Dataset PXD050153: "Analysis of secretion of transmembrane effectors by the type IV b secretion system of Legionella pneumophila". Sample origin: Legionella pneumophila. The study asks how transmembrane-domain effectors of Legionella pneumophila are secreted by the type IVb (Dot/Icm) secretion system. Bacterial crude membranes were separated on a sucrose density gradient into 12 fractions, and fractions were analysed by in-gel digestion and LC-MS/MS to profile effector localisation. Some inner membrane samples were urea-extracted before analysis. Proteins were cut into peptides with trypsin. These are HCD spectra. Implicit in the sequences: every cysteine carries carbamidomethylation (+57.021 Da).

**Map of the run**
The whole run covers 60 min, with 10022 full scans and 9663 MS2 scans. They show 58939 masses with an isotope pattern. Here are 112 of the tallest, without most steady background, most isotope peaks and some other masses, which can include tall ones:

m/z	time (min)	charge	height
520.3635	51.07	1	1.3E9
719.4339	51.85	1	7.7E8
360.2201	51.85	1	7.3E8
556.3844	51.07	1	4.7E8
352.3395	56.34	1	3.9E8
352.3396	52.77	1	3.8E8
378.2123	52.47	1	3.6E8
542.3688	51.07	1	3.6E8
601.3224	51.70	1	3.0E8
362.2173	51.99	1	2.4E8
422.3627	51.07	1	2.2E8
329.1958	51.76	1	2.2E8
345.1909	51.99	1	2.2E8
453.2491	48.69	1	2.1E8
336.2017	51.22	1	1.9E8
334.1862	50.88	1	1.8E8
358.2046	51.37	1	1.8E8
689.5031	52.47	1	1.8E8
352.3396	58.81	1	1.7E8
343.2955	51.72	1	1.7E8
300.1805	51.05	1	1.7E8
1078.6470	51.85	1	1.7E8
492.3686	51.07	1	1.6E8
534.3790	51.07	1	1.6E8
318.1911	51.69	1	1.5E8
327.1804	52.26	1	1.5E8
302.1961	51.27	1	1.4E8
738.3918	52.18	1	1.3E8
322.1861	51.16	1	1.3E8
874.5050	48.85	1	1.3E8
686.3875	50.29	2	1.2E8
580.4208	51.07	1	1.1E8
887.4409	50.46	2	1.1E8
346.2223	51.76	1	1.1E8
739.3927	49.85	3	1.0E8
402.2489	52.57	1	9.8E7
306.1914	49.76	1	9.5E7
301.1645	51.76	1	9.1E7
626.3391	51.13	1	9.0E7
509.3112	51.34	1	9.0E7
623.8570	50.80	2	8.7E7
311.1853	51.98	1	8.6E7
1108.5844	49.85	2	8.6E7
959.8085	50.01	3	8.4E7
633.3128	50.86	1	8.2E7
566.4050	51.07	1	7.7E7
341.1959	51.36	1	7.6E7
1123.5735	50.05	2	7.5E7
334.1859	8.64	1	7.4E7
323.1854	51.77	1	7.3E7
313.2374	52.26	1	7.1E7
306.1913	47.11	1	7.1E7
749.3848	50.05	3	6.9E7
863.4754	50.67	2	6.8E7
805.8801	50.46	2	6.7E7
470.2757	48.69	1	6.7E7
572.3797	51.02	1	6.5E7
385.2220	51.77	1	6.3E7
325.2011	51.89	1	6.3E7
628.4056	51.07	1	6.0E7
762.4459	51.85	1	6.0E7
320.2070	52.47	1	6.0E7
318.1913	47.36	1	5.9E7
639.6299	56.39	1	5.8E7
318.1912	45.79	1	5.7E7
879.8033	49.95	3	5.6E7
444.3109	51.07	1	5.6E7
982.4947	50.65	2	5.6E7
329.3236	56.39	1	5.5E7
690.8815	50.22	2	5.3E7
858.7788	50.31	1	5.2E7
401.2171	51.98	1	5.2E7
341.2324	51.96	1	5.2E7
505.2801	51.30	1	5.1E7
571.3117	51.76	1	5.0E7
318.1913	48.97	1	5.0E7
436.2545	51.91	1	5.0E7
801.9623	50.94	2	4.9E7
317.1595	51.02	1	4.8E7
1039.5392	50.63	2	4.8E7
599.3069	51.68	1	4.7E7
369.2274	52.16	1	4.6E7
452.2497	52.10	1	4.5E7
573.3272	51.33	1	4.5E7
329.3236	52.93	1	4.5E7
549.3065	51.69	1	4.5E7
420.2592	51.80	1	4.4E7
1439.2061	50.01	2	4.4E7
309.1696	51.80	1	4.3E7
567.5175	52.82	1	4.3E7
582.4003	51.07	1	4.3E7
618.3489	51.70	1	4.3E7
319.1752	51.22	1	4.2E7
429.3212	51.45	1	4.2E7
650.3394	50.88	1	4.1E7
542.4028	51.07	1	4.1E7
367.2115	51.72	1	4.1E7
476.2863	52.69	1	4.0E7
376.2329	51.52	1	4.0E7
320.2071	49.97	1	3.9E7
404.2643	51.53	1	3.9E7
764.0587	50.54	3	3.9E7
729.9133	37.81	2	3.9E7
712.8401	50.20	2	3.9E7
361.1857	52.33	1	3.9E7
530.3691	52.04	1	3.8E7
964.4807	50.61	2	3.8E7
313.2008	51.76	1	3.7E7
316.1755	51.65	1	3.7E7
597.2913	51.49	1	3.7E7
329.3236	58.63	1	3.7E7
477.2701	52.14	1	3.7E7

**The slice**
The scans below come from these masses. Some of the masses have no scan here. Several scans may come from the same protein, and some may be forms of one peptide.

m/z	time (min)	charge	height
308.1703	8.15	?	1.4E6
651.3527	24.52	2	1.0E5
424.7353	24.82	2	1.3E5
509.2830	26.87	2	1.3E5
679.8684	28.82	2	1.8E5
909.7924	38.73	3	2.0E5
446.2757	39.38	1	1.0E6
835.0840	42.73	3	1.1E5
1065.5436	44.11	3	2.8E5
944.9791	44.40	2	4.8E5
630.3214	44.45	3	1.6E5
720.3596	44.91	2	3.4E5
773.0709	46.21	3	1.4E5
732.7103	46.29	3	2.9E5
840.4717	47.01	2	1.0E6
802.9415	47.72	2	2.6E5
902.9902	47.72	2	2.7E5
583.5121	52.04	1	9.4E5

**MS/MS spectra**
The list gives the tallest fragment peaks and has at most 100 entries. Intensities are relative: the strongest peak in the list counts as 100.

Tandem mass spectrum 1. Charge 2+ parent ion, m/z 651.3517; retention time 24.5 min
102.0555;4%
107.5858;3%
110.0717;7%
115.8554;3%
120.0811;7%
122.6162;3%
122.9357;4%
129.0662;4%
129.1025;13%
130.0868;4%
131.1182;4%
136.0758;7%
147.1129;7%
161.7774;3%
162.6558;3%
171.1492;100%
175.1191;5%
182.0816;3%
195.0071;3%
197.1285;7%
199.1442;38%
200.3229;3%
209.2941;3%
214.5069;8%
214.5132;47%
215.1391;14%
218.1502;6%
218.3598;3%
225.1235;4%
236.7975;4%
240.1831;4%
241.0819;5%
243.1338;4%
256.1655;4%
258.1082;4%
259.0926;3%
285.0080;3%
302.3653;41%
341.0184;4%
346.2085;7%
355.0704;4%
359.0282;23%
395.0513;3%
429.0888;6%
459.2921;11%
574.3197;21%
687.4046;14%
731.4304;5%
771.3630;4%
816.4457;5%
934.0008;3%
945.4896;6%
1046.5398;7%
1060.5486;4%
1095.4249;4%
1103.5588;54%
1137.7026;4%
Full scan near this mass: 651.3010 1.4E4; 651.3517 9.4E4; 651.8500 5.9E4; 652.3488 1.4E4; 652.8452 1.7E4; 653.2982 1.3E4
Potential peptides:
1. VVGTEQ[Deamidated]IDLQAK (near certain)
Protein: Membrane-bound lytic murein transglycosylase A (O6C86_12375, A0AAP3HEN0)
Fragment ions:
171.1492	a2
1103.5588	y10
199.1442	b2
574.3197	y5
215.1391	int. Q[Deamidated]I-CO
687.4046	y6
129.1025	y1-H2O
459.2921	y4
147.1129	y1
1046.5398	y9
346.2085	y3
945.4896	y8
218.1502	y2
241.0819	int. EQ[Deamidated]-H2O
816.4457	y7
256.1655	b3
102.0555	immonium E
243.1338	int. Q[Deamidated]I
130.0868	y1-NH3
259.0926	int. EQ[Deamidated]

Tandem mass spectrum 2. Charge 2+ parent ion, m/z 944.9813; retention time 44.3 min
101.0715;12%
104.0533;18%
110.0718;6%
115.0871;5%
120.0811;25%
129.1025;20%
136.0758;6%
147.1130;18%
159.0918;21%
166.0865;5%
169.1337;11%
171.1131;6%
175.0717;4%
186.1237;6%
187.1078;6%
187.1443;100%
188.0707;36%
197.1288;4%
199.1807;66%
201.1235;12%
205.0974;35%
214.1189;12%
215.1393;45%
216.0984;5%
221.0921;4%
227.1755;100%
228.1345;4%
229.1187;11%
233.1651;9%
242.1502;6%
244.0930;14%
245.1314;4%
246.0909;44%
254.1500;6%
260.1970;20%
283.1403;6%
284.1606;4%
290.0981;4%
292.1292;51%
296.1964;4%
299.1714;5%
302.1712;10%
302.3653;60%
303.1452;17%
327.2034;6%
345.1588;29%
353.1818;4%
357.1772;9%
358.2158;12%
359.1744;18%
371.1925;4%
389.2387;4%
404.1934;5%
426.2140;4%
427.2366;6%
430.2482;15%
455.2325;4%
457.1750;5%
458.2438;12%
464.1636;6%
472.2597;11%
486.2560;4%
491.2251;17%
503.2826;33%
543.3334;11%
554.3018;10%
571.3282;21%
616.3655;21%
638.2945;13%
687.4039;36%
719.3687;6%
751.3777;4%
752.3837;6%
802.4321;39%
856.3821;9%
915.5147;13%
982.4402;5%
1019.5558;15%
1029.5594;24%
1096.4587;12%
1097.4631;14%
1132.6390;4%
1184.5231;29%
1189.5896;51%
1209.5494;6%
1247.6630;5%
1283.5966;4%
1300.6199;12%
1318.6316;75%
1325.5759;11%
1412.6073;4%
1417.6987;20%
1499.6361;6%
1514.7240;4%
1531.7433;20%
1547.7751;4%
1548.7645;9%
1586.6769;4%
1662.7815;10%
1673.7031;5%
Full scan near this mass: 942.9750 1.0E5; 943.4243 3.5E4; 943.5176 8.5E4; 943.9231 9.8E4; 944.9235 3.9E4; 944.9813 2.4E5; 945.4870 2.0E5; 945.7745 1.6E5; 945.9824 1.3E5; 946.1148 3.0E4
Potential peptides:
1. ILMNVECNLDALNEIK (near certain)
Protein: Small ribosomal subunit protein bS6 (rpsF, Q5ZV48)
Fragment ions:
227.1755	b2
1318.6316	y11
199.1807	a2
1189.5896	y10
246.0909	int. MN
802.4321	y7
687.4039	y6
503.2826	y4
345.1588	int. MNV
1029.5594	y9
616.3655	y5
571.3282	b5
1417.6987	y12
260.1970	y2
1531.7433	y13
129.1025	y1-H2O
359.1744	int. LMN
147.1130	y1
104.0533	immonium M
244.0930	int. NE
915.5147	y8
458.2438	int. LMNV
1300.6199	y11-H2O
214.1189	int. NV
358.2158	b3
201.1235	int. VE-CO
472.2597	b4
229.1187	int. VE
543.3334	a5
554.3018	b5-NH3
1662.7815	y14
357.1772	int. LNE
186.1237	int. NV-CO
299.1714	int. ALN
216.0984	int. NE-CO
486.2560	y4-NH3
245.1314	int. LM
389.2387	y3
455.2325	b4-NH3
1514.7240	y13-NH3
228.1345	int. NL

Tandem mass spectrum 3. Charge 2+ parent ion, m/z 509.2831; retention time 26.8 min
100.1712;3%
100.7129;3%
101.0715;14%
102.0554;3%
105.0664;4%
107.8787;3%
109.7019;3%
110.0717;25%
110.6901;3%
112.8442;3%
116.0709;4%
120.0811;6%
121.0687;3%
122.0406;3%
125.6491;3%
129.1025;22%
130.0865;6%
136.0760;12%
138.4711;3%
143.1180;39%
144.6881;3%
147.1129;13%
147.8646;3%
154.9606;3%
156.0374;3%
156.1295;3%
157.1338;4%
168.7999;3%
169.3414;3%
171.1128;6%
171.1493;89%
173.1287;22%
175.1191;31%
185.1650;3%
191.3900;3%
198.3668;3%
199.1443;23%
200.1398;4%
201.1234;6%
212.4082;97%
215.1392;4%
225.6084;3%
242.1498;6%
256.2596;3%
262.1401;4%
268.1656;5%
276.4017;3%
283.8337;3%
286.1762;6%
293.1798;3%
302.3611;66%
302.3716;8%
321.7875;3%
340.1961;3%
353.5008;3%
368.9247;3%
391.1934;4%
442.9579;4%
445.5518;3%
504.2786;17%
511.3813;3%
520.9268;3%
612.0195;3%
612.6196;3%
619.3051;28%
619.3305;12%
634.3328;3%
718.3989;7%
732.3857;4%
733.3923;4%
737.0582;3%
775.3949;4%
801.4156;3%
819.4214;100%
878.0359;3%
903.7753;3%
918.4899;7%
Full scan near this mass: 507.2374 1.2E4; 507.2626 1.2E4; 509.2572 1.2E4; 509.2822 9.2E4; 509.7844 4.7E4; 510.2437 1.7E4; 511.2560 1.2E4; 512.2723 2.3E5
Potential peptides:
1. VVSLDITDR (near certain)
Protein: SDR family NAD(P)-dependent oxidoreductase (JBJ86_10440, A0AAN5T143)
Fragment ions:
819.4214	y7
171.1493	a2
175.1191	y1
619.3051	y5
199.1443	b2
504.2786	y4
918.4899	y8
286.1762	b3
268.1656	b3-H2O
732.3857	y6
391.1934	y3
801.4156	y7-H2O

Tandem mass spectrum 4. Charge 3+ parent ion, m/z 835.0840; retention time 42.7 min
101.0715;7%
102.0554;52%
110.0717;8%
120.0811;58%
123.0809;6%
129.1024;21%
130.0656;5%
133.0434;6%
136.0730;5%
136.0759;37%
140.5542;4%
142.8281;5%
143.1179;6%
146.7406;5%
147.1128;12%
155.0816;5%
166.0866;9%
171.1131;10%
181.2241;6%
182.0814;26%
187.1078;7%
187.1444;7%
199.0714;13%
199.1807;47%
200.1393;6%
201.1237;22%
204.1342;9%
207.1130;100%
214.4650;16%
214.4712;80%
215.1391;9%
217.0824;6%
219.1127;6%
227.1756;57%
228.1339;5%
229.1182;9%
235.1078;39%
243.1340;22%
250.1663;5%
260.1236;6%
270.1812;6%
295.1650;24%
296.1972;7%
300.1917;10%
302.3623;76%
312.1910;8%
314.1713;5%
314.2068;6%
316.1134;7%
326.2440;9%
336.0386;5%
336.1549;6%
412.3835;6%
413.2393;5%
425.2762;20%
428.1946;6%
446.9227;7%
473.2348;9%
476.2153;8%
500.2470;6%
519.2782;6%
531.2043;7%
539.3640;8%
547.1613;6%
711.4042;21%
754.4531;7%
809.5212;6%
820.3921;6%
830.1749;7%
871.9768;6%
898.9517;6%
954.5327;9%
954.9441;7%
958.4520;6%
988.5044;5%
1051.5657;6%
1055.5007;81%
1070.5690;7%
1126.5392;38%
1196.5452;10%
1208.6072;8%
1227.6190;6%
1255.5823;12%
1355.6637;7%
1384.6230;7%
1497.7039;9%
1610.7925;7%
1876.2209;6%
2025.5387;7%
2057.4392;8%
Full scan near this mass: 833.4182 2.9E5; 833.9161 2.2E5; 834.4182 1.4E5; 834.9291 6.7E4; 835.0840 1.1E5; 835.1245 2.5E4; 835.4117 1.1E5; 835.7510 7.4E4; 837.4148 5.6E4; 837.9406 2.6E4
Potential peptides:
1. SFTGTNVSVILEEAPELESHESK (very likely)
Protein: SDR family NAD(P)-dependent oxidoreductase (JBJ86_10440, A0AAN5T143)
Fragment ions:
207.1130	a2
1055.5007	y9
120.0811	immonium F
102.0554	immonium E
235.1078	b2
1126.5392	y10
129.1024	y1-H2O
1255.5823	y11
147.1128	y1
300.1917	int. SVI
1497.7039	y13
326.2440	int. VIL
110.0717	immonium H
476.2153	b5-H2O
1208.6072	y22 2+
1384.6230	y12
1610.7925	y14
260.1236	int. TGT
500.2470	y4
958.4520	y8
898.9517	y16 2+
336.1549	b3
988.5044	b10-H2O

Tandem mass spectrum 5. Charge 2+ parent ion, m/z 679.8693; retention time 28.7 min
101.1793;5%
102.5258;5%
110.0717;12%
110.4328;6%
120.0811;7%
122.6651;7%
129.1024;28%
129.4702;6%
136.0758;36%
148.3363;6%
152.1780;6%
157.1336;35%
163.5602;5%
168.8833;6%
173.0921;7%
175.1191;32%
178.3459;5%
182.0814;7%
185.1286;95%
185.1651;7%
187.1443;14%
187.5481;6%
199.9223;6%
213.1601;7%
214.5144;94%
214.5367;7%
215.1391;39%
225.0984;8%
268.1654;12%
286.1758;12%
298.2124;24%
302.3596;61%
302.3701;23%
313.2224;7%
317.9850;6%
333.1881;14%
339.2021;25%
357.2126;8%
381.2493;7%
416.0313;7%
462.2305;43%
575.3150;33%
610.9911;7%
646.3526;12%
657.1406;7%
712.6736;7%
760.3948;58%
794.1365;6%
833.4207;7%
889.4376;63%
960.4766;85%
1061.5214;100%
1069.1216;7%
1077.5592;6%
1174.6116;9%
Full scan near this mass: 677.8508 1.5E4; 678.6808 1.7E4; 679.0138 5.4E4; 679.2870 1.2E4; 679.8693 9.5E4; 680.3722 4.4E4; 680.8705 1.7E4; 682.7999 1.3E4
Potential peptides:
1. LALTAENAIEASR (near certain)
Protein: SDR family NAD(P)-dependent oxidoreductase (JBJ86_10440, A0AAN5T143)
Fragment ions:
1061.5214	y10
185.1286	b2
960.4766	y9
889.4376	y8
760.3948	y7
462.2305	y4
215.1391	int. LT
157.1336	a2
575.3150	y5
175.1191	y1
298.2124	b3
333.1881	y3
187.1443	int. LT-CO
646.3526	y6
268.1654	int. ALT-H2O
286.1758	int. ALT
1174.6116	y11
357.2126	int. ALTA
173.0921	int. TA
381.2493	b4-H2O

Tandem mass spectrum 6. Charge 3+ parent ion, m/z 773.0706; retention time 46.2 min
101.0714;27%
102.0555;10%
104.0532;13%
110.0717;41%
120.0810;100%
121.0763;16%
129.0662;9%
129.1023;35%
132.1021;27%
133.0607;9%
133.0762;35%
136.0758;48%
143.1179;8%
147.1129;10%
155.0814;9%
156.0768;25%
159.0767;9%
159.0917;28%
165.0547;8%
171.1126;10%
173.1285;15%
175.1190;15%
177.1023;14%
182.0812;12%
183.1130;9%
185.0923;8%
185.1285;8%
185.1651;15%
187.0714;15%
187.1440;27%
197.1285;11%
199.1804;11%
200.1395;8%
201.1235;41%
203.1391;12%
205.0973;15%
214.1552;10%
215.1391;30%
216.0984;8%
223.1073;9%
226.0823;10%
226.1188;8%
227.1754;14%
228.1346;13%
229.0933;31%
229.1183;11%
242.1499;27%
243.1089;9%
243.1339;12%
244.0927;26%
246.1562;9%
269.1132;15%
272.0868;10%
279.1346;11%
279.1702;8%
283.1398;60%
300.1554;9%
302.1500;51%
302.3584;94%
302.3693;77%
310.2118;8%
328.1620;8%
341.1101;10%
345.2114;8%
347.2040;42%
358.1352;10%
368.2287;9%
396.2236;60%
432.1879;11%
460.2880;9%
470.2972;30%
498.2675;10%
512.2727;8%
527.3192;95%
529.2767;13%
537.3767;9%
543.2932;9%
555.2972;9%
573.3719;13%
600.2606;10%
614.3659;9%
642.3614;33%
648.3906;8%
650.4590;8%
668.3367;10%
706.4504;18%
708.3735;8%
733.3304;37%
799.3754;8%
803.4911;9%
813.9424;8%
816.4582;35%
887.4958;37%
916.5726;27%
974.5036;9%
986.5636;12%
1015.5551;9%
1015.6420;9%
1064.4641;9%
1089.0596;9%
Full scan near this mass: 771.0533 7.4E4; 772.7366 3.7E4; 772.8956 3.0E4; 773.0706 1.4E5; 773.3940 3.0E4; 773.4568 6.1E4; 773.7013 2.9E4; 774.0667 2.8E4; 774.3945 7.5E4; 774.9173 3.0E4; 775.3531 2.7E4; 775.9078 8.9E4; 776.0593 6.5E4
Potential peptides: no peptide assigned

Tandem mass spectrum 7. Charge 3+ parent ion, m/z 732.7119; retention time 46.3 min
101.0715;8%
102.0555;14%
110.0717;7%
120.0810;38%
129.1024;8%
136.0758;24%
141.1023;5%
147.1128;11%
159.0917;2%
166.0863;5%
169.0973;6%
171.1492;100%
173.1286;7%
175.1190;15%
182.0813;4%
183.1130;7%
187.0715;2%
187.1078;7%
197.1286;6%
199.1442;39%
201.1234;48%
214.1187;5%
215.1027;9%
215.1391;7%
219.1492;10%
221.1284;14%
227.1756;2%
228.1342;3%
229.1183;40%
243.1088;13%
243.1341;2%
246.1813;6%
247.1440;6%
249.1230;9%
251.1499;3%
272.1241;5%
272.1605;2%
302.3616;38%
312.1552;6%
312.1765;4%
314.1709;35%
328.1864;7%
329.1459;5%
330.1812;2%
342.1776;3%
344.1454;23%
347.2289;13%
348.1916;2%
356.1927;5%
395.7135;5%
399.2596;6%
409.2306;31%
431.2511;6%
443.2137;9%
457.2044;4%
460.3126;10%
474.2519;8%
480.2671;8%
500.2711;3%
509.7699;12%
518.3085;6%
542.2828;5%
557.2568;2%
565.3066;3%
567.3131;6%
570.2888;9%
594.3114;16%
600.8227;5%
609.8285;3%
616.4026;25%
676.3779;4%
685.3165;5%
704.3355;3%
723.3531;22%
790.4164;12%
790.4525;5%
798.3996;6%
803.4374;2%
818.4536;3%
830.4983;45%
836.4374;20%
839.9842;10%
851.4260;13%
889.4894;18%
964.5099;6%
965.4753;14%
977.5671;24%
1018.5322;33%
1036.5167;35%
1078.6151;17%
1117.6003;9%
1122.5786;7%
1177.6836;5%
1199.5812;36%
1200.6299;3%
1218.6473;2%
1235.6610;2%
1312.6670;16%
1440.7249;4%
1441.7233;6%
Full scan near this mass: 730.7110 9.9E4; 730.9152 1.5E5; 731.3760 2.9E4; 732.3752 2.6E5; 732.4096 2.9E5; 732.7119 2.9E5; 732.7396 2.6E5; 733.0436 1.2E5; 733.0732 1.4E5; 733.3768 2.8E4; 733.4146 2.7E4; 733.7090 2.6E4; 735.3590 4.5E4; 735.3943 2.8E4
Potential peptides:
1. VVDIDVNQLYAELENAPHR picked at isotope +1 (near certain)
Protein: Peptidase M12B domain-containing protein (JBJ86_13460, A0AAN5T1S5)
Fragment ions:
171.1492	a2
199.1442	b2
1199.5812	y10
1036.5167	y9
314.1709	b3
409.2306	y3
136.0758	immonium Y
344.1454	int. DID
723.3531	y6
836.4374	y7
594.3114	y5
1312.6670	y11
175.1190	y1
102.0555	immonium E
965.4753	y8
443.2137	int. VDID
101.0715	immonium Q
480.2671	y4
110.0717	immonium H
328.1864	int. VDI
1441.7233	y12 13C
542.2828	b5
329.1459	int. DVN
356.1927	int. NQL
457.2044	int. DVNQ
1440.7249	y12
312.1765	y2
342.1776	int. VNQ
348.1916	int. LYA

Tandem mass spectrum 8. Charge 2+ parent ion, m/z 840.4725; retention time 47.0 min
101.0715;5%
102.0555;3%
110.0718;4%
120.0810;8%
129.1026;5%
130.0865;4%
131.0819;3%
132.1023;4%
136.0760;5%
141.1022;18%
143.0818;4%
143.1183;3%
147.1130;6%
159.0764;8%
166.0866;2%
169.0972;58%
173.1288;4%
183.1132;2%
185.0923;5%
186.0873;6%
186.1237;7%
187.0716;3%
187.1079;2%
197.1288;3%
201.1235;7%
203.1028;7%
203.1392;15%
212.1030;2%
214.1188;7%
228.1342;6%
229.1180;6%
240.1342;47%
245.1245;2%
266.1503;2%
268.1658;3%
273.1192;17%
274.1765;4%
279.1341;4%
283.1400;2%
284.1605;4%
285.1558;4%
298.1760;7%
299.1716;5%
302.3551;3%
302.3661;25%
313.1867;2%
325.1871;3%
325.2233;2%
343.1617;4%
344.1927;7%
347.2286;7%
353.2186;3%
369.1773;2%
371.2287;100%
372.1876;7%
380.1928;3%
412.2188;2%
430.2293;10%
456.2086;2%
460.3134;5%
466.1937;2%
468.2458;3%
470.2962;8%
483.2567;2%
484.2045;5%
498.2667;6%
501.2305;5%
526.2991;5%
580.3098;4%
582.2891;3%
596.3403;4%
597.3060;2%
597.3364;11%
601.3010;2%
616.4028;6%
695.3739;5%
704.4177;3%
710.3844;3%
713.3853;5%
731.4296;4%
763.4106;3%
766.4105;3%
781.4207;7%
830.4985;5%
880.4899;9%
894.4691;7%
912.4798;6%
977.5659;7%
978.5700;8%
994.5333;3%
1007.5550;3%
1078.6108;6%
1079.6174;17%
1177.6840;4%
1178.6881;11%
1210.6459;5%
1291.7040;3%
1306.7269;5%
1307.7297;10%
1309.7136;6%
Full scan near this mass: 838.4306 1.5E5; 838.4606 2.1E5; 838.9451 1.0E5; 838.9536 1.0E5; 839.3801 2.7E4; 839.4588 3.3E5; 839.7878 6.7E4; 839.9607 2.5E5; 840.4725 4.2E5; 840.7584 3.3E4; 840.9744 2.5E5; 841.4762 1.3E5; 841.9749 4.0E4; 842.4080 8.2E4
Potential peptides:
1. TTINPSVAGALGQVPAAL (near certain)
Protein: Uncharacterized protein (JBK99_04600, A0A130H0D6)
Fragment ions:
371.2287	y4
240.1342	int. PAA
203.1392	y2
430.2293	b4
470.2962	y5
894.4691	b10-H2O
203.1028	b2
298.1760	b3-H2O
228.1342	int. VAG
912.4798	b10
1309.7136	b14
101.0715	immonium Q
299.1716	int. LGQ
1210.6459	b13
185.0923	b2-H2O
695.3739	b7-H2O
713.3853	b7
284.1605	int. PSV
274.1765	y3
132.1023	y1
285.1558	int. GQV
268.1658	int. VPA
353.2186	y4-H2O
766.4105	b8-H2O
325.1871	int. INP
1291.7040	b14-H2O
1007.5550	b11-H2O
313.1867	int. AGAL
412.2188	b4-H2O
266.1503	int. PSV-H2O
483.2567	int. PSVAGA

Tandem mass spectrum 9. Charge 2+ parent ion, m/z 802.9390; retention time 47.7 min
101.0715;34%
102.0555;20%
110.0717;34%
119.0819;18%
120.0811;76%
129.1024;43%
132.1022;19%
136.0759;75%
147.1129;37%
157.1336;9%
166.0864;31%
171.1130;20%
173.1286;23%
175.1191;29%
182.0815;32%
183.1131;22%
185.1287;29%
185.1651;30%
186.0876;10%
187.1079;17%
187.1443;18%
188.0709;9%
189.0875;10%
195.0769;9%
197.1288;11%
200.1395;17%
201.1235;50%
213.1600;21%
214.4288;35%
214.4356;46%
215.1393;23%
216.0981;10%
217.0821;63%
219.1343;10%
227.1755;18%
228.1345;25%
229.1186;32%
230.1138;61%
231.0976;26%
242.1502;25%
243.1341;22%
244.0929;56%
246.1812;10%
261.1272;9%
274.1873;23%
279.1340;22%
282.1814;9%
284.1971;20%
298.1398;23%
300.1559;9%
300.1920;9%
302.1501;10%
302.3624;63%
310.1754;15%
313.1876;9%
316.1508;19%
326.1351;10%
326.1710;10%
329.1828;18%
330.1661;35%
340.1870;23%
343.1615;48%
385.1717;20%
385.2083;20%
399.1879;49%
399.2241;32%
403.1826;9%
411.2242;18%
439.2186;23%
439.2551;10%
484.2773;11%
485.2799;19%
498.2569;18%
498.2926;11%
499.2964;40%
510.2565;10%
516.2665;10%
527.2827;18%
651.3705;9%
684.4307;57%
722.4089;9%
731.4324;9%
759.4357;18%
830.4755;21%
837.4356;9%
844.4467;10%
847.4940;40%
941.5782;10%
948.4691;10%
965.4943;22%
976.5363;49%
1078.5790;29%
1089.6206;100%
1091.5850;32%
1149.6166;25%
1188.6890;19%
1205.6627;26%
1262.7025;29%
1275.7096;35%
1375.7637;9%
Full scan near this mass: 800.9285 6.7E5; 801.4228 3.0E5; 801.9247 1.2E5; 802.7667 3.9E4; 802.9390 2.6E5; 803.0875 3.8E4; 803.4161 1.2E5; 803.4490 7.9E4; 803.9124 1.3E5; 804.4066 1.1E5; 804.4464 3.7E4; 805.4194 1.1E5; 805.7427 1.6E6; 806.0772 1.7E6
Potential peptides:
1. TDLSVIEYPLEVVK (very likely)
Protein: Cyclic nucleotide-binding domain-containing protein (JBK99_02075, A0A4V1ZI48)
Fragment ions:
1089.6206	y9
136.0759	immonium Y
217.0821	b2
684.4307	y6
976.5363	y8
399.1879	b4-H2O
129.1024	y1-H2O
847.4940	y7
147.1129	y1
330.1661	b3
1275.7096	y11
298.1398	int. DLS-H2O
340.1870	int. PLE
102.0555	immonium E
1188.6890	y10
316.1508	int. DLS
498.2569	b5-H2O
189.0875	a2
439.2551	int. PLEV
246.1812	y2
516.2665	b5
282.1814	int. LSV-H2O
300.1920	int. LSV

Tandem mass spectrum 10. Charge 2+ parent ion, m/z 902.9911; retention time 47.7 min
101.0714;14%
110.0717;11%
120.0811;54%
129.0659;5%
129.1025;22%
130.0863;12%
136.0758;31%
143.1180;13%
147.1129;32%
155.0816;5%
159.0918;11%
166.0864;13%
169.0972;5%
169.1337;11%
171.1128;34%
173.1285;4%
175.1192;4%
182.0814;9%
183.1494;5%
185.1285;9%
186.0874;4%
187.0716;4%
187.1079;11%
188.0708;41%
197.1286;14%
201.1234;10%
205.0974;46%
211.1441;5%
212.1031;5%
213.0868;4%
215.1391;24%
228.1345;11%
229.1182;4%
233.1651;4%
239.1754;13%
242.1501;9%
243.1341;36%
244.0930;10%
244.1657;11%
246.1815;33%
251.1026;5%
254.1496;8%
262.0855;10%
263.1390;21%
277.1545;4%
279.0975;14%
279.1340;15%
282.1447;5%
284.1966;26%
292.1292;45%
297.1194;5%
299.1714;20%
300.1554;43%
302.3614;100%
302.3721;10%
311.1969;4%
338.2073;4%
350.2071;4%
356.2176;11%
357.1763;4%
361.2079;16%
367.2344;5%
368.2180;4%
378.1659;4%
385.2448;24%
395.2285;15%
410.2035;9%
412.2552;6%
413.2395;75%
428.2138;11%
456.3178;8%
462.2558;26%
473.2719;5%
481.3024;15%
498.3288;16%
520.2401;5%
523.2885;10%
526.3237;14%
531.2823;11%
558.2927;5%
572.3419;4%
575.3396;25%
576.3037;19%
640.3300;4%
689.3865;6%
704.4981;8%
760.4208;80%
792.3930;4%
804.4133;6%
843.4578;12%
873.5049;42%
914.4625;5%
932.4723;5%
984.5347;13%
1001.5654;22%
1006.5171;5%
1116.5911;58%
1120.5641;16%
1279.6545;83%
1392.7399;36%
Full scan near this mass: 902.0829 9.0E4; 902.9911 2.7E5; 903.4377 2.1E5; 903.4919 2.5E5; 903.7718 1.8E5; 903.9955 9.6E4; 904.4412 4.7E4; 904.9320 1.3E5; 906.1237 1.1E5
Potential peptides:
1. IGLELYDQLGQITDVK (near certain)
Protein: Outer-membrane lipoprotein carrier protein (lolA, Q5X4E7)
Fragment ions:
1279.6545	y11
760.4208	y7
413.2395	b4
1116.5911	y10
300.1554	int. GLE
873.5049	y8
243.1341	int. LE
1392.7399	y12
171.1128	b2
246.1815	y2
147.1129	y1
136.0758	immonium Y
284.1966	b3
462.2558	y4
575.3396	y5
385.2448	a4
215.1391	int. IT
129.1025	y1-H2O
1001.5654	y9
299.1714	int. QLG
361.2079	y3
498.3288	a5
395.2285	b4-H2O
101.0714	immonium Q
197.1286	int. IT-H2O
279.0975	int. YD
526.3237	b5
984.5347	y9-NH3
143.1180	a2
130.0863	y1-NH3
356.2176	int. LEL
244.0930	int. DQ
242.1501	int. QL
804.4133	b7
689.3865	b6
412.2552	int. LGQI
932.4723	b8
520.2401	int. LYDQ
914.4625	b8-H2O
251.1026	int. YD-CO
282.1447	int. GLE-H2O
338.2073	int. LEL-H2O
277.1545	int. LY
186.0874	int. GQ
357.1763	int. DQL
640.3300	y11 2+

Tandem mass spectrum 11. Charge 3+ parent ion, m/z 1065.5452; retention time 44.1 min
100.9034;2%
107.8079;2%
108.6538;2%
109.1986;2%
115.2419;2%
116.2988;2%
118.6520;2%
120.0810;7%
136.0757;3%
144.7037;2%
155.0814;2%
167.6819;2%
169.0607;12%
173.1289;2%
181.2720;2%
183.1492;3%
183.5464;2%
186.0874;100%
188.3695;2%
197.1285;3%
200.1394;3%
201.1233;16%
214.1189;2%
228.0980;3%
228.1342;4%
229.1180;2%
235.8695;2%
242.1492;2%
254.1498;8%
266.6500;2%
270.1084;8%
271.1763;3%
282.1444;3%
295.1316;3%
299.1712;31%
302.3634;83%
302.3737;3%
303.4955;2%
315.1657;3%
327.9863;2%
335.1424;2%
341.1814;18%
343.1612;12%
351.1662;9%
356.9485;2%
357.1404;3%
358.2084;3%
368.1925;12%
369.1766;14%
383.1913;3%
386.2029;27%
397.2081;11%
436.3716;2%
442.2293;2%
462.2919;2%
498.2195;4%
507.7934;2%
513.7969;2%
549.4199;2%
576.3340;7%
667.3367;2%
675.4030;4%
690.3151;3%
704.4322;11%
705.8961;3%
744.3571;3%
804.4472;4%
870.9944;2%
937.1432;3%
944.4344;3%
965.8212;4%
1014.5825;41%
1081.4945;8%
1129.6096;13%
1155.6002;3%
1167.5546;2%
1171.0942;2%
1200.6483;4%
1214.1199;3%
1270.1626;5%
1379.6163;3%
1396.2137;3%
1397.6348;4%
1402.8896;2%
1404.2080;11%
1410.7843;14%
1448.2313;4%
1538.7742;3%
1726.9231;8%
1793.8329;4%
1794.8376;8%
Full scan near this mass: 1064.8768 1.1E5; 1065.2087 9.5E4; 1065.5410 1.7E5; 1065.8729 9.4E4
Potential peptides:
1. ANLSPGDIDFVEAHGTGTPLADPIEVNTLTK picked at isotope +2 (very likely)
Protein: SDR family NAD(P)-dependent oxidoreductase (JBJ86_10440, A0AAN5T143)
Fragment ions:
186.0874	b2
1014.5825	y9
299.1712	b3
386.2029	b4
201.1233	int. LS
1410.7843	y13
369.1766	b4-NH3
1129.6096	y10
169.0607	b2-NH3
343.1612	int. EVN
368.1925	b4-H2O
1404.2080	y27 2+
397.2081	int. PLAD
270.1084	int. PGD
1726.9231	y17
120.0810	immonium F
576.3340	y5
1200.6483	y11
498.2195	int. PGDID
675.4030	y6
228.1342	int. NL
804.4472	y7
383.1913	int. PGDI
1155.6002	y22 2+
282.1444	b3-NH3
200.1394	int. NL-CO
271.1763	a3
315.1657	int. NLS
357.1404	int. SPGD
705.8961	y13 2+
358.2084	a4
229.1180	int. DI
155.0814	int. PG
462.2919	y4
214.1189	int. VN
507.7934	y9 2+
173.1289	int. LS-CO

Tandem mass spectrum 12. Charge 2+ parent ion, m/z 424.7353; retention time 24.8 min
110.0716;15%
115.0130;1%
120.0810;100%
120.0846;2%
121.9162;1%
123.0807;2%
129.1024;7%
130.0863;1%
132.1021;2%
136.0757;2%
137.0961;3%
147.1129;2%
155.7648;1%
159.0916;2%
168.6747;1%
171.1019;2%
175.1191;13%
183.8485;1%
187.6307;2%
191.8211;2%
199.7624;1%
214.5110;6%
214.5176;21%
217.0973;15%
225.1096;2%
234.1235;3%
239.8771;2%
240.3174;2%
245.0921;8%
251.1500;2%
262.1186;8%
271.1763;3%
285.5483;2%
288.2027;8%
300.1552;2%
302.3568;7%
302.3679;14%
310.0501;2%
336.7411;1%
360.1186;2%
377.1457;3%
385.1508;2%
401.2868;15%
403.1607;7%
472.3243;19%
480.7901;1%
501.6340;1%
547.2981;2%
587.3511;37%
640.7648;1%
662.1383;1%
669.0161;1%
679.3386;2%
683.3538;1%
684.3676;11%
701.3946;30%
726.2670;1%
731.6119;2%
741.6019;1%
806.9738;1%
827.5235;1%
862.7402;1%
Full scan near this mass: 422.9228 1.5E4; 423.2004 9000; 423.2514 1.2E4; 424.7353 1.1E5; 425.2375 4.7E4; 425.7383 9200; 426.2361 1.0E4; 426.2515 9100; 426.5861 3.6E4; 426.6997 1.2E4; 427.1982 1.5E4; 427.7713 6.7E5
Potential peptides:
1. FNDAILR (near certain)
Protein: Small ribosomal subunit protein bS6 (rpsF, Q5ZV48)
Fragment ions:
120.0810	immonium F
587.3511	y5
701.3946	y6
472.3243	y4
401.2868	y3
175.1191	y1
684.3676	y6-NH3
245.0921	b2-NH3
288.2027	y2
262.1186	b2
377.1457	b3
234.1235	a2
271.1763	y2-NH3
360.1186	b3-NH3
300.1552	int. DAI

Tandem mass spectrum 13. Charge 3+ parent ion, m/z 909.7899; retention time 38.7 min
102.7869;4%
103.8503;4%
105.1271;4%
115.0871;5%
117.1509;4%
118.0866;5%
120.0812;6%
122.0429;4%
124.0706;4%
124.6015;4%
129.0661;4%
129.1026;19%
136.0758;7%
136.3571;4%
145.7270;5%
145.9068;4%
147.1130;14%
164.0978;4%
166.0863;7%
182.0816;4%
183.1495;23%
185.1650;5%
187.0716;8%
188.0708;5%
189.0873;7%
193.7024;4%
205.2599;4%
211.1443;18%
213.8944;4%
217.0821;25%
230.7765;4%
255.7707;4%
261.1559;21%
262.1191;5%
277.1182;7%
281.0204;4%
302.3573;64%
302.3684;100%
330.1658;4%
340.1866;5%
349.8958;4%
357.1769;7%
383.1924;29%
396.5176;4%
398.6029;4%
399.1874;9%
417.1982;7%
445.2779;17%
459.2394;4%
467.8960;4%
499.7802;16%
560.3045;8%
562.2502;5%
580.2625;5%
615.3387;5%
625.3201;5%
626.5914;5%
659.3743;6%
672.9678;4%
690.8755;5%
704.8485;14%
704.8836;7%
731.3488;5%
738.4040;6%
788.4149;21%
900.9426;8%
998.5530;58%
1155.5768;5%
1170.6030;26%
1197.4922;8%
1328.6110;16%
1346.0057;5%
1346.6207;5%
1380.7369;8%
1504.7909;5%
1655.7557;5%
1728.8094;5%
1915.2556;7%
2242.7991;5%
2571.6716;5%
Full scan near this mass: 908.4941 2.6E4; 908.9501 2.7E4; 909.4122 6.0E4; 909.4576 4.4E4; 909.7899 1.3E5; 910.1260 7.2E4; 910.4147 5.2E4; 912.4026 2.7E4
Potential peptides:
1. TDISYIEAHGTGTPLGDPIEVDAINK picked at isotope +1 (near certain)
Protein: SDR family NAD(P)-dependent oxidoreductase (JBJ86_10440, A0AAN5T143)
Fragment ions:
998.5530	y9
383.1924	int. PLGD
1170.6030	y11
217.0821	b2
788.4149	y7
261.1559	y2
129.1026	y1-H2O
445.2779	y4
499.7802	y9 2+
1328.6110	b13-H2O
147.1130	y1
399.1874	b4-H2O
1380.7369	y13
560.3045	y5
189.0873	a2
417.1982	b4
357.1769	int. TGTP
136.0758	immonium Y
659.3743	y6
1728.8094	b17
580.2625	b5
1346.6207	b13
562.2502	b5-H2O
690.8755	y13 2+
1155.5768	y22 2+
625.3201	int. PIEVDA
340.1866	int. PIE
330.1658	b3

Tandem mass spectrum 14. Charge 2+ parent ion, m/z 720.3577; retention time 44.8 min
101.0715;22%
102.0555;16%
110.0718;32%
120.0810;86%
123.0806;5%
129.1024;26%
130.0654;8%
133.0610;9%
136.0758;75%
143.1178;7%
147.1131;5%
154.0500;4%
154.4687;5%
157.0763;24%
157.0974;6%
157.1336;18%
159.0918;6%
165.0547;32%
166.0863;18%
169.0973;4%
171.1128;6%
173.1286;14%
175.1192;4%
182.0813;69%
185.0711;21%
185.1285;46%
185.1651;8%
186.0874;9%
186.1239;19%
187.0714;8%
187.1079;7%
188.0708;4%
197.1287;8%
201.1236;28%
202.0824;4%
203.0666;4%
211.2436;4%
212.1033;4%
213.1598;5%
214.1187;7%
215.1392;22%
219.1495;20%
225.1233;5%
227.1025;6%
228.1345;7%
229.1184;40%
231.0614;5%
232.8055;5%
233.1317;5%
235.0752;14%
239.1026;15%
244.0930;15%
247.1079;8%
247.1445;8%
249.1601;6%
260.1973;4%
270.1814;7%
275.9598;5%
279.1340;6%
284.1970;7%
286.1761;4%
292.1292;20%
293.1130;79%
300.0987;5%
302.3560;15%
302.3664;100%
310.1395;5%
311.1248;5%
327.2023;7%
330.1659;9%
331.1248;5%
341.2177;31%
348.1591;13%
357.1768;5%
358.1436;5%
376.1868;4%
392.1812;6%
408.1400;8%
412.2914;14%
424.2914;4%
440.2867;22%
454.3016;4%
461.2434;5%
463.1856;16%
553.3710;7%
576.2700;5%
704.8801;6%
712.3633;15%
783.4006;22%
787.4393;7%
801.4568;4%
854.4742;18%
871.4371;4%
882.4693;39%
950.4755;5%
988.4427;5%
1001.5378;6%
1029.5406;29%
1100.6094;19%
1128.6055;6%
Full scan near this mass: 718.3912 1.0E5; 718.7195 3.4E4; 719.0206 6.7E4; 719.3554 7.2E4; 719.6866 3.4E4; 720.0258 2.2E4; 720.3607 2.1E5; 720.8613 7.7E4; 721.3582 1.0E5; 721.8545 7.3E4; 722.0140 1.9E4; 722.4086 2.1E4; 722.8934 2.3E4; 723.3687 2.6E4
Potential peptides:
1. LAVGVLSM[Oxidation]IDDQY (near certain)
Protein: Uncharacterized protein (JBK99_04600, A0A130H0D6)
Fragment ions:
293.1130	y2-NH3
136.0758	immonium Y
182.0813	y1
185.1285	b2
341.2177	b4
101.0715	immonium Q
440.2867	b5
292.1292	y2-H2O
157.1336	a2
463.1856	int. SM[Oxidation]ID
412.2914	a5
348.1591	int. LSM[Oxidation]
408.1400	y3-NH3
284.1970	b3
270.1814	int. GVL
553.3710	b6
228.1345	int. AVG
327.2023	int. AVGV
787.4393	b8
310.1395	y2
461.2434	int. LSM[Oxidation]I

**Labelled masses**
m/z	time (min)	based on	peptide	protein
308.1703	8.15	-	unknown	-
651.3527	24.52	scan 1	VVGTEQ[Deamidated]IDLQAK	Membrane-bound lytic murein transglycosylase A (A0AAP3HEN0)
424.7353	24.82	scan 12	FNDAILR	rpsF
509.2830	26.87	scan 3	VVSLDITDR	SDR family NAD(P)-dependent oxidoreductase (A0AAN5T143)
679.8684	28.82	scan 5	LALTAENAIEASR	SDR family NAD(P)-dependent oxidoreductase (A0AAN5T143)
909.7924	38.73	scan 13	TDISYIEAHGTGTPLGDPIEVDAINK picked at isotope +1	SDR family NAD(P)-dependent oxidoreductase (A0AAN5T143)
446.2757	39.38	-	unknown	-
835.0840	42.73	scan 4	SFTGTNVSVILEEAPELESHESK	SDR family NAD(P)-dependent oxidoreductase (A0AAN5T143)
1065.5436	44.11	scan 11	ANLSPGDIDFVEAHGTGTPLADPIEVNTLTK picked at isotope +2	SDR family NAD(P)-dependent oxidoreductase (A0AAN5T143)
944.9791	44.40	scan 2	ILMNVECNLDALNEIK	rpsF
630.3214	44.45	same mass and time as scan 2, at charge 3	ILMNVECNLDALNEIK	rpsF
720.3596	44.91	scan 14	LAVGVLSM[Oxidation]IDDQY	Uncharacterized protein (A0A130H0D6)
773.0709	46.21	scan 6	unknown	-
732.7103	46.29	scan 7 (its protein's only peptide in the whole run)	VVDIDVNQLYAELENAPHR picked at isotope +1	Peptidase M12B domain-containing protein (A0AAN5T1S5) (rests on one peptide)
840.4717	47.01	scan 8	TTINPSVAGALGQVPAAL	Uncharacterized protein (A0A130H0D6)
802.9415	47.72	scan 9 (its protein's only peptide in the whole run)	TDLSVIEYPLEVVK	Cyclic nucleotide-binding domain-containing protein (A0A4V1ZI48) (rests on one peptide)
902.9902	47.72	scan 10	IGLELYDQLGQITDVK	lolA
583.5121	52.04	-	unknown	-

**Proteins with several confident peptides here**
- Scans 2 and 12: 2 peptides of Small ribosomal subunit protein bS6 (rpsF, Q5ZV48). These scans cover residues 60-75 and 80-86 of its 112 residues.
- Scans 3, 4, 5, 11 and 13: 5 peptides of SDR family NAD(P)-dependent oxidoreductase (JBJ86_10440, A0AAN5T143). These scans cover residues 432-454, 996-1026, 1543-1551, 2161-2186 and 2349-2361 of its 3780 residues.
- Scans 8 and 14: 2 peptides of Uncharacterized protein (JBK99_04600, A0A130H0D6). These scans cover residues 72-84 and 98-115 of its 243 residues.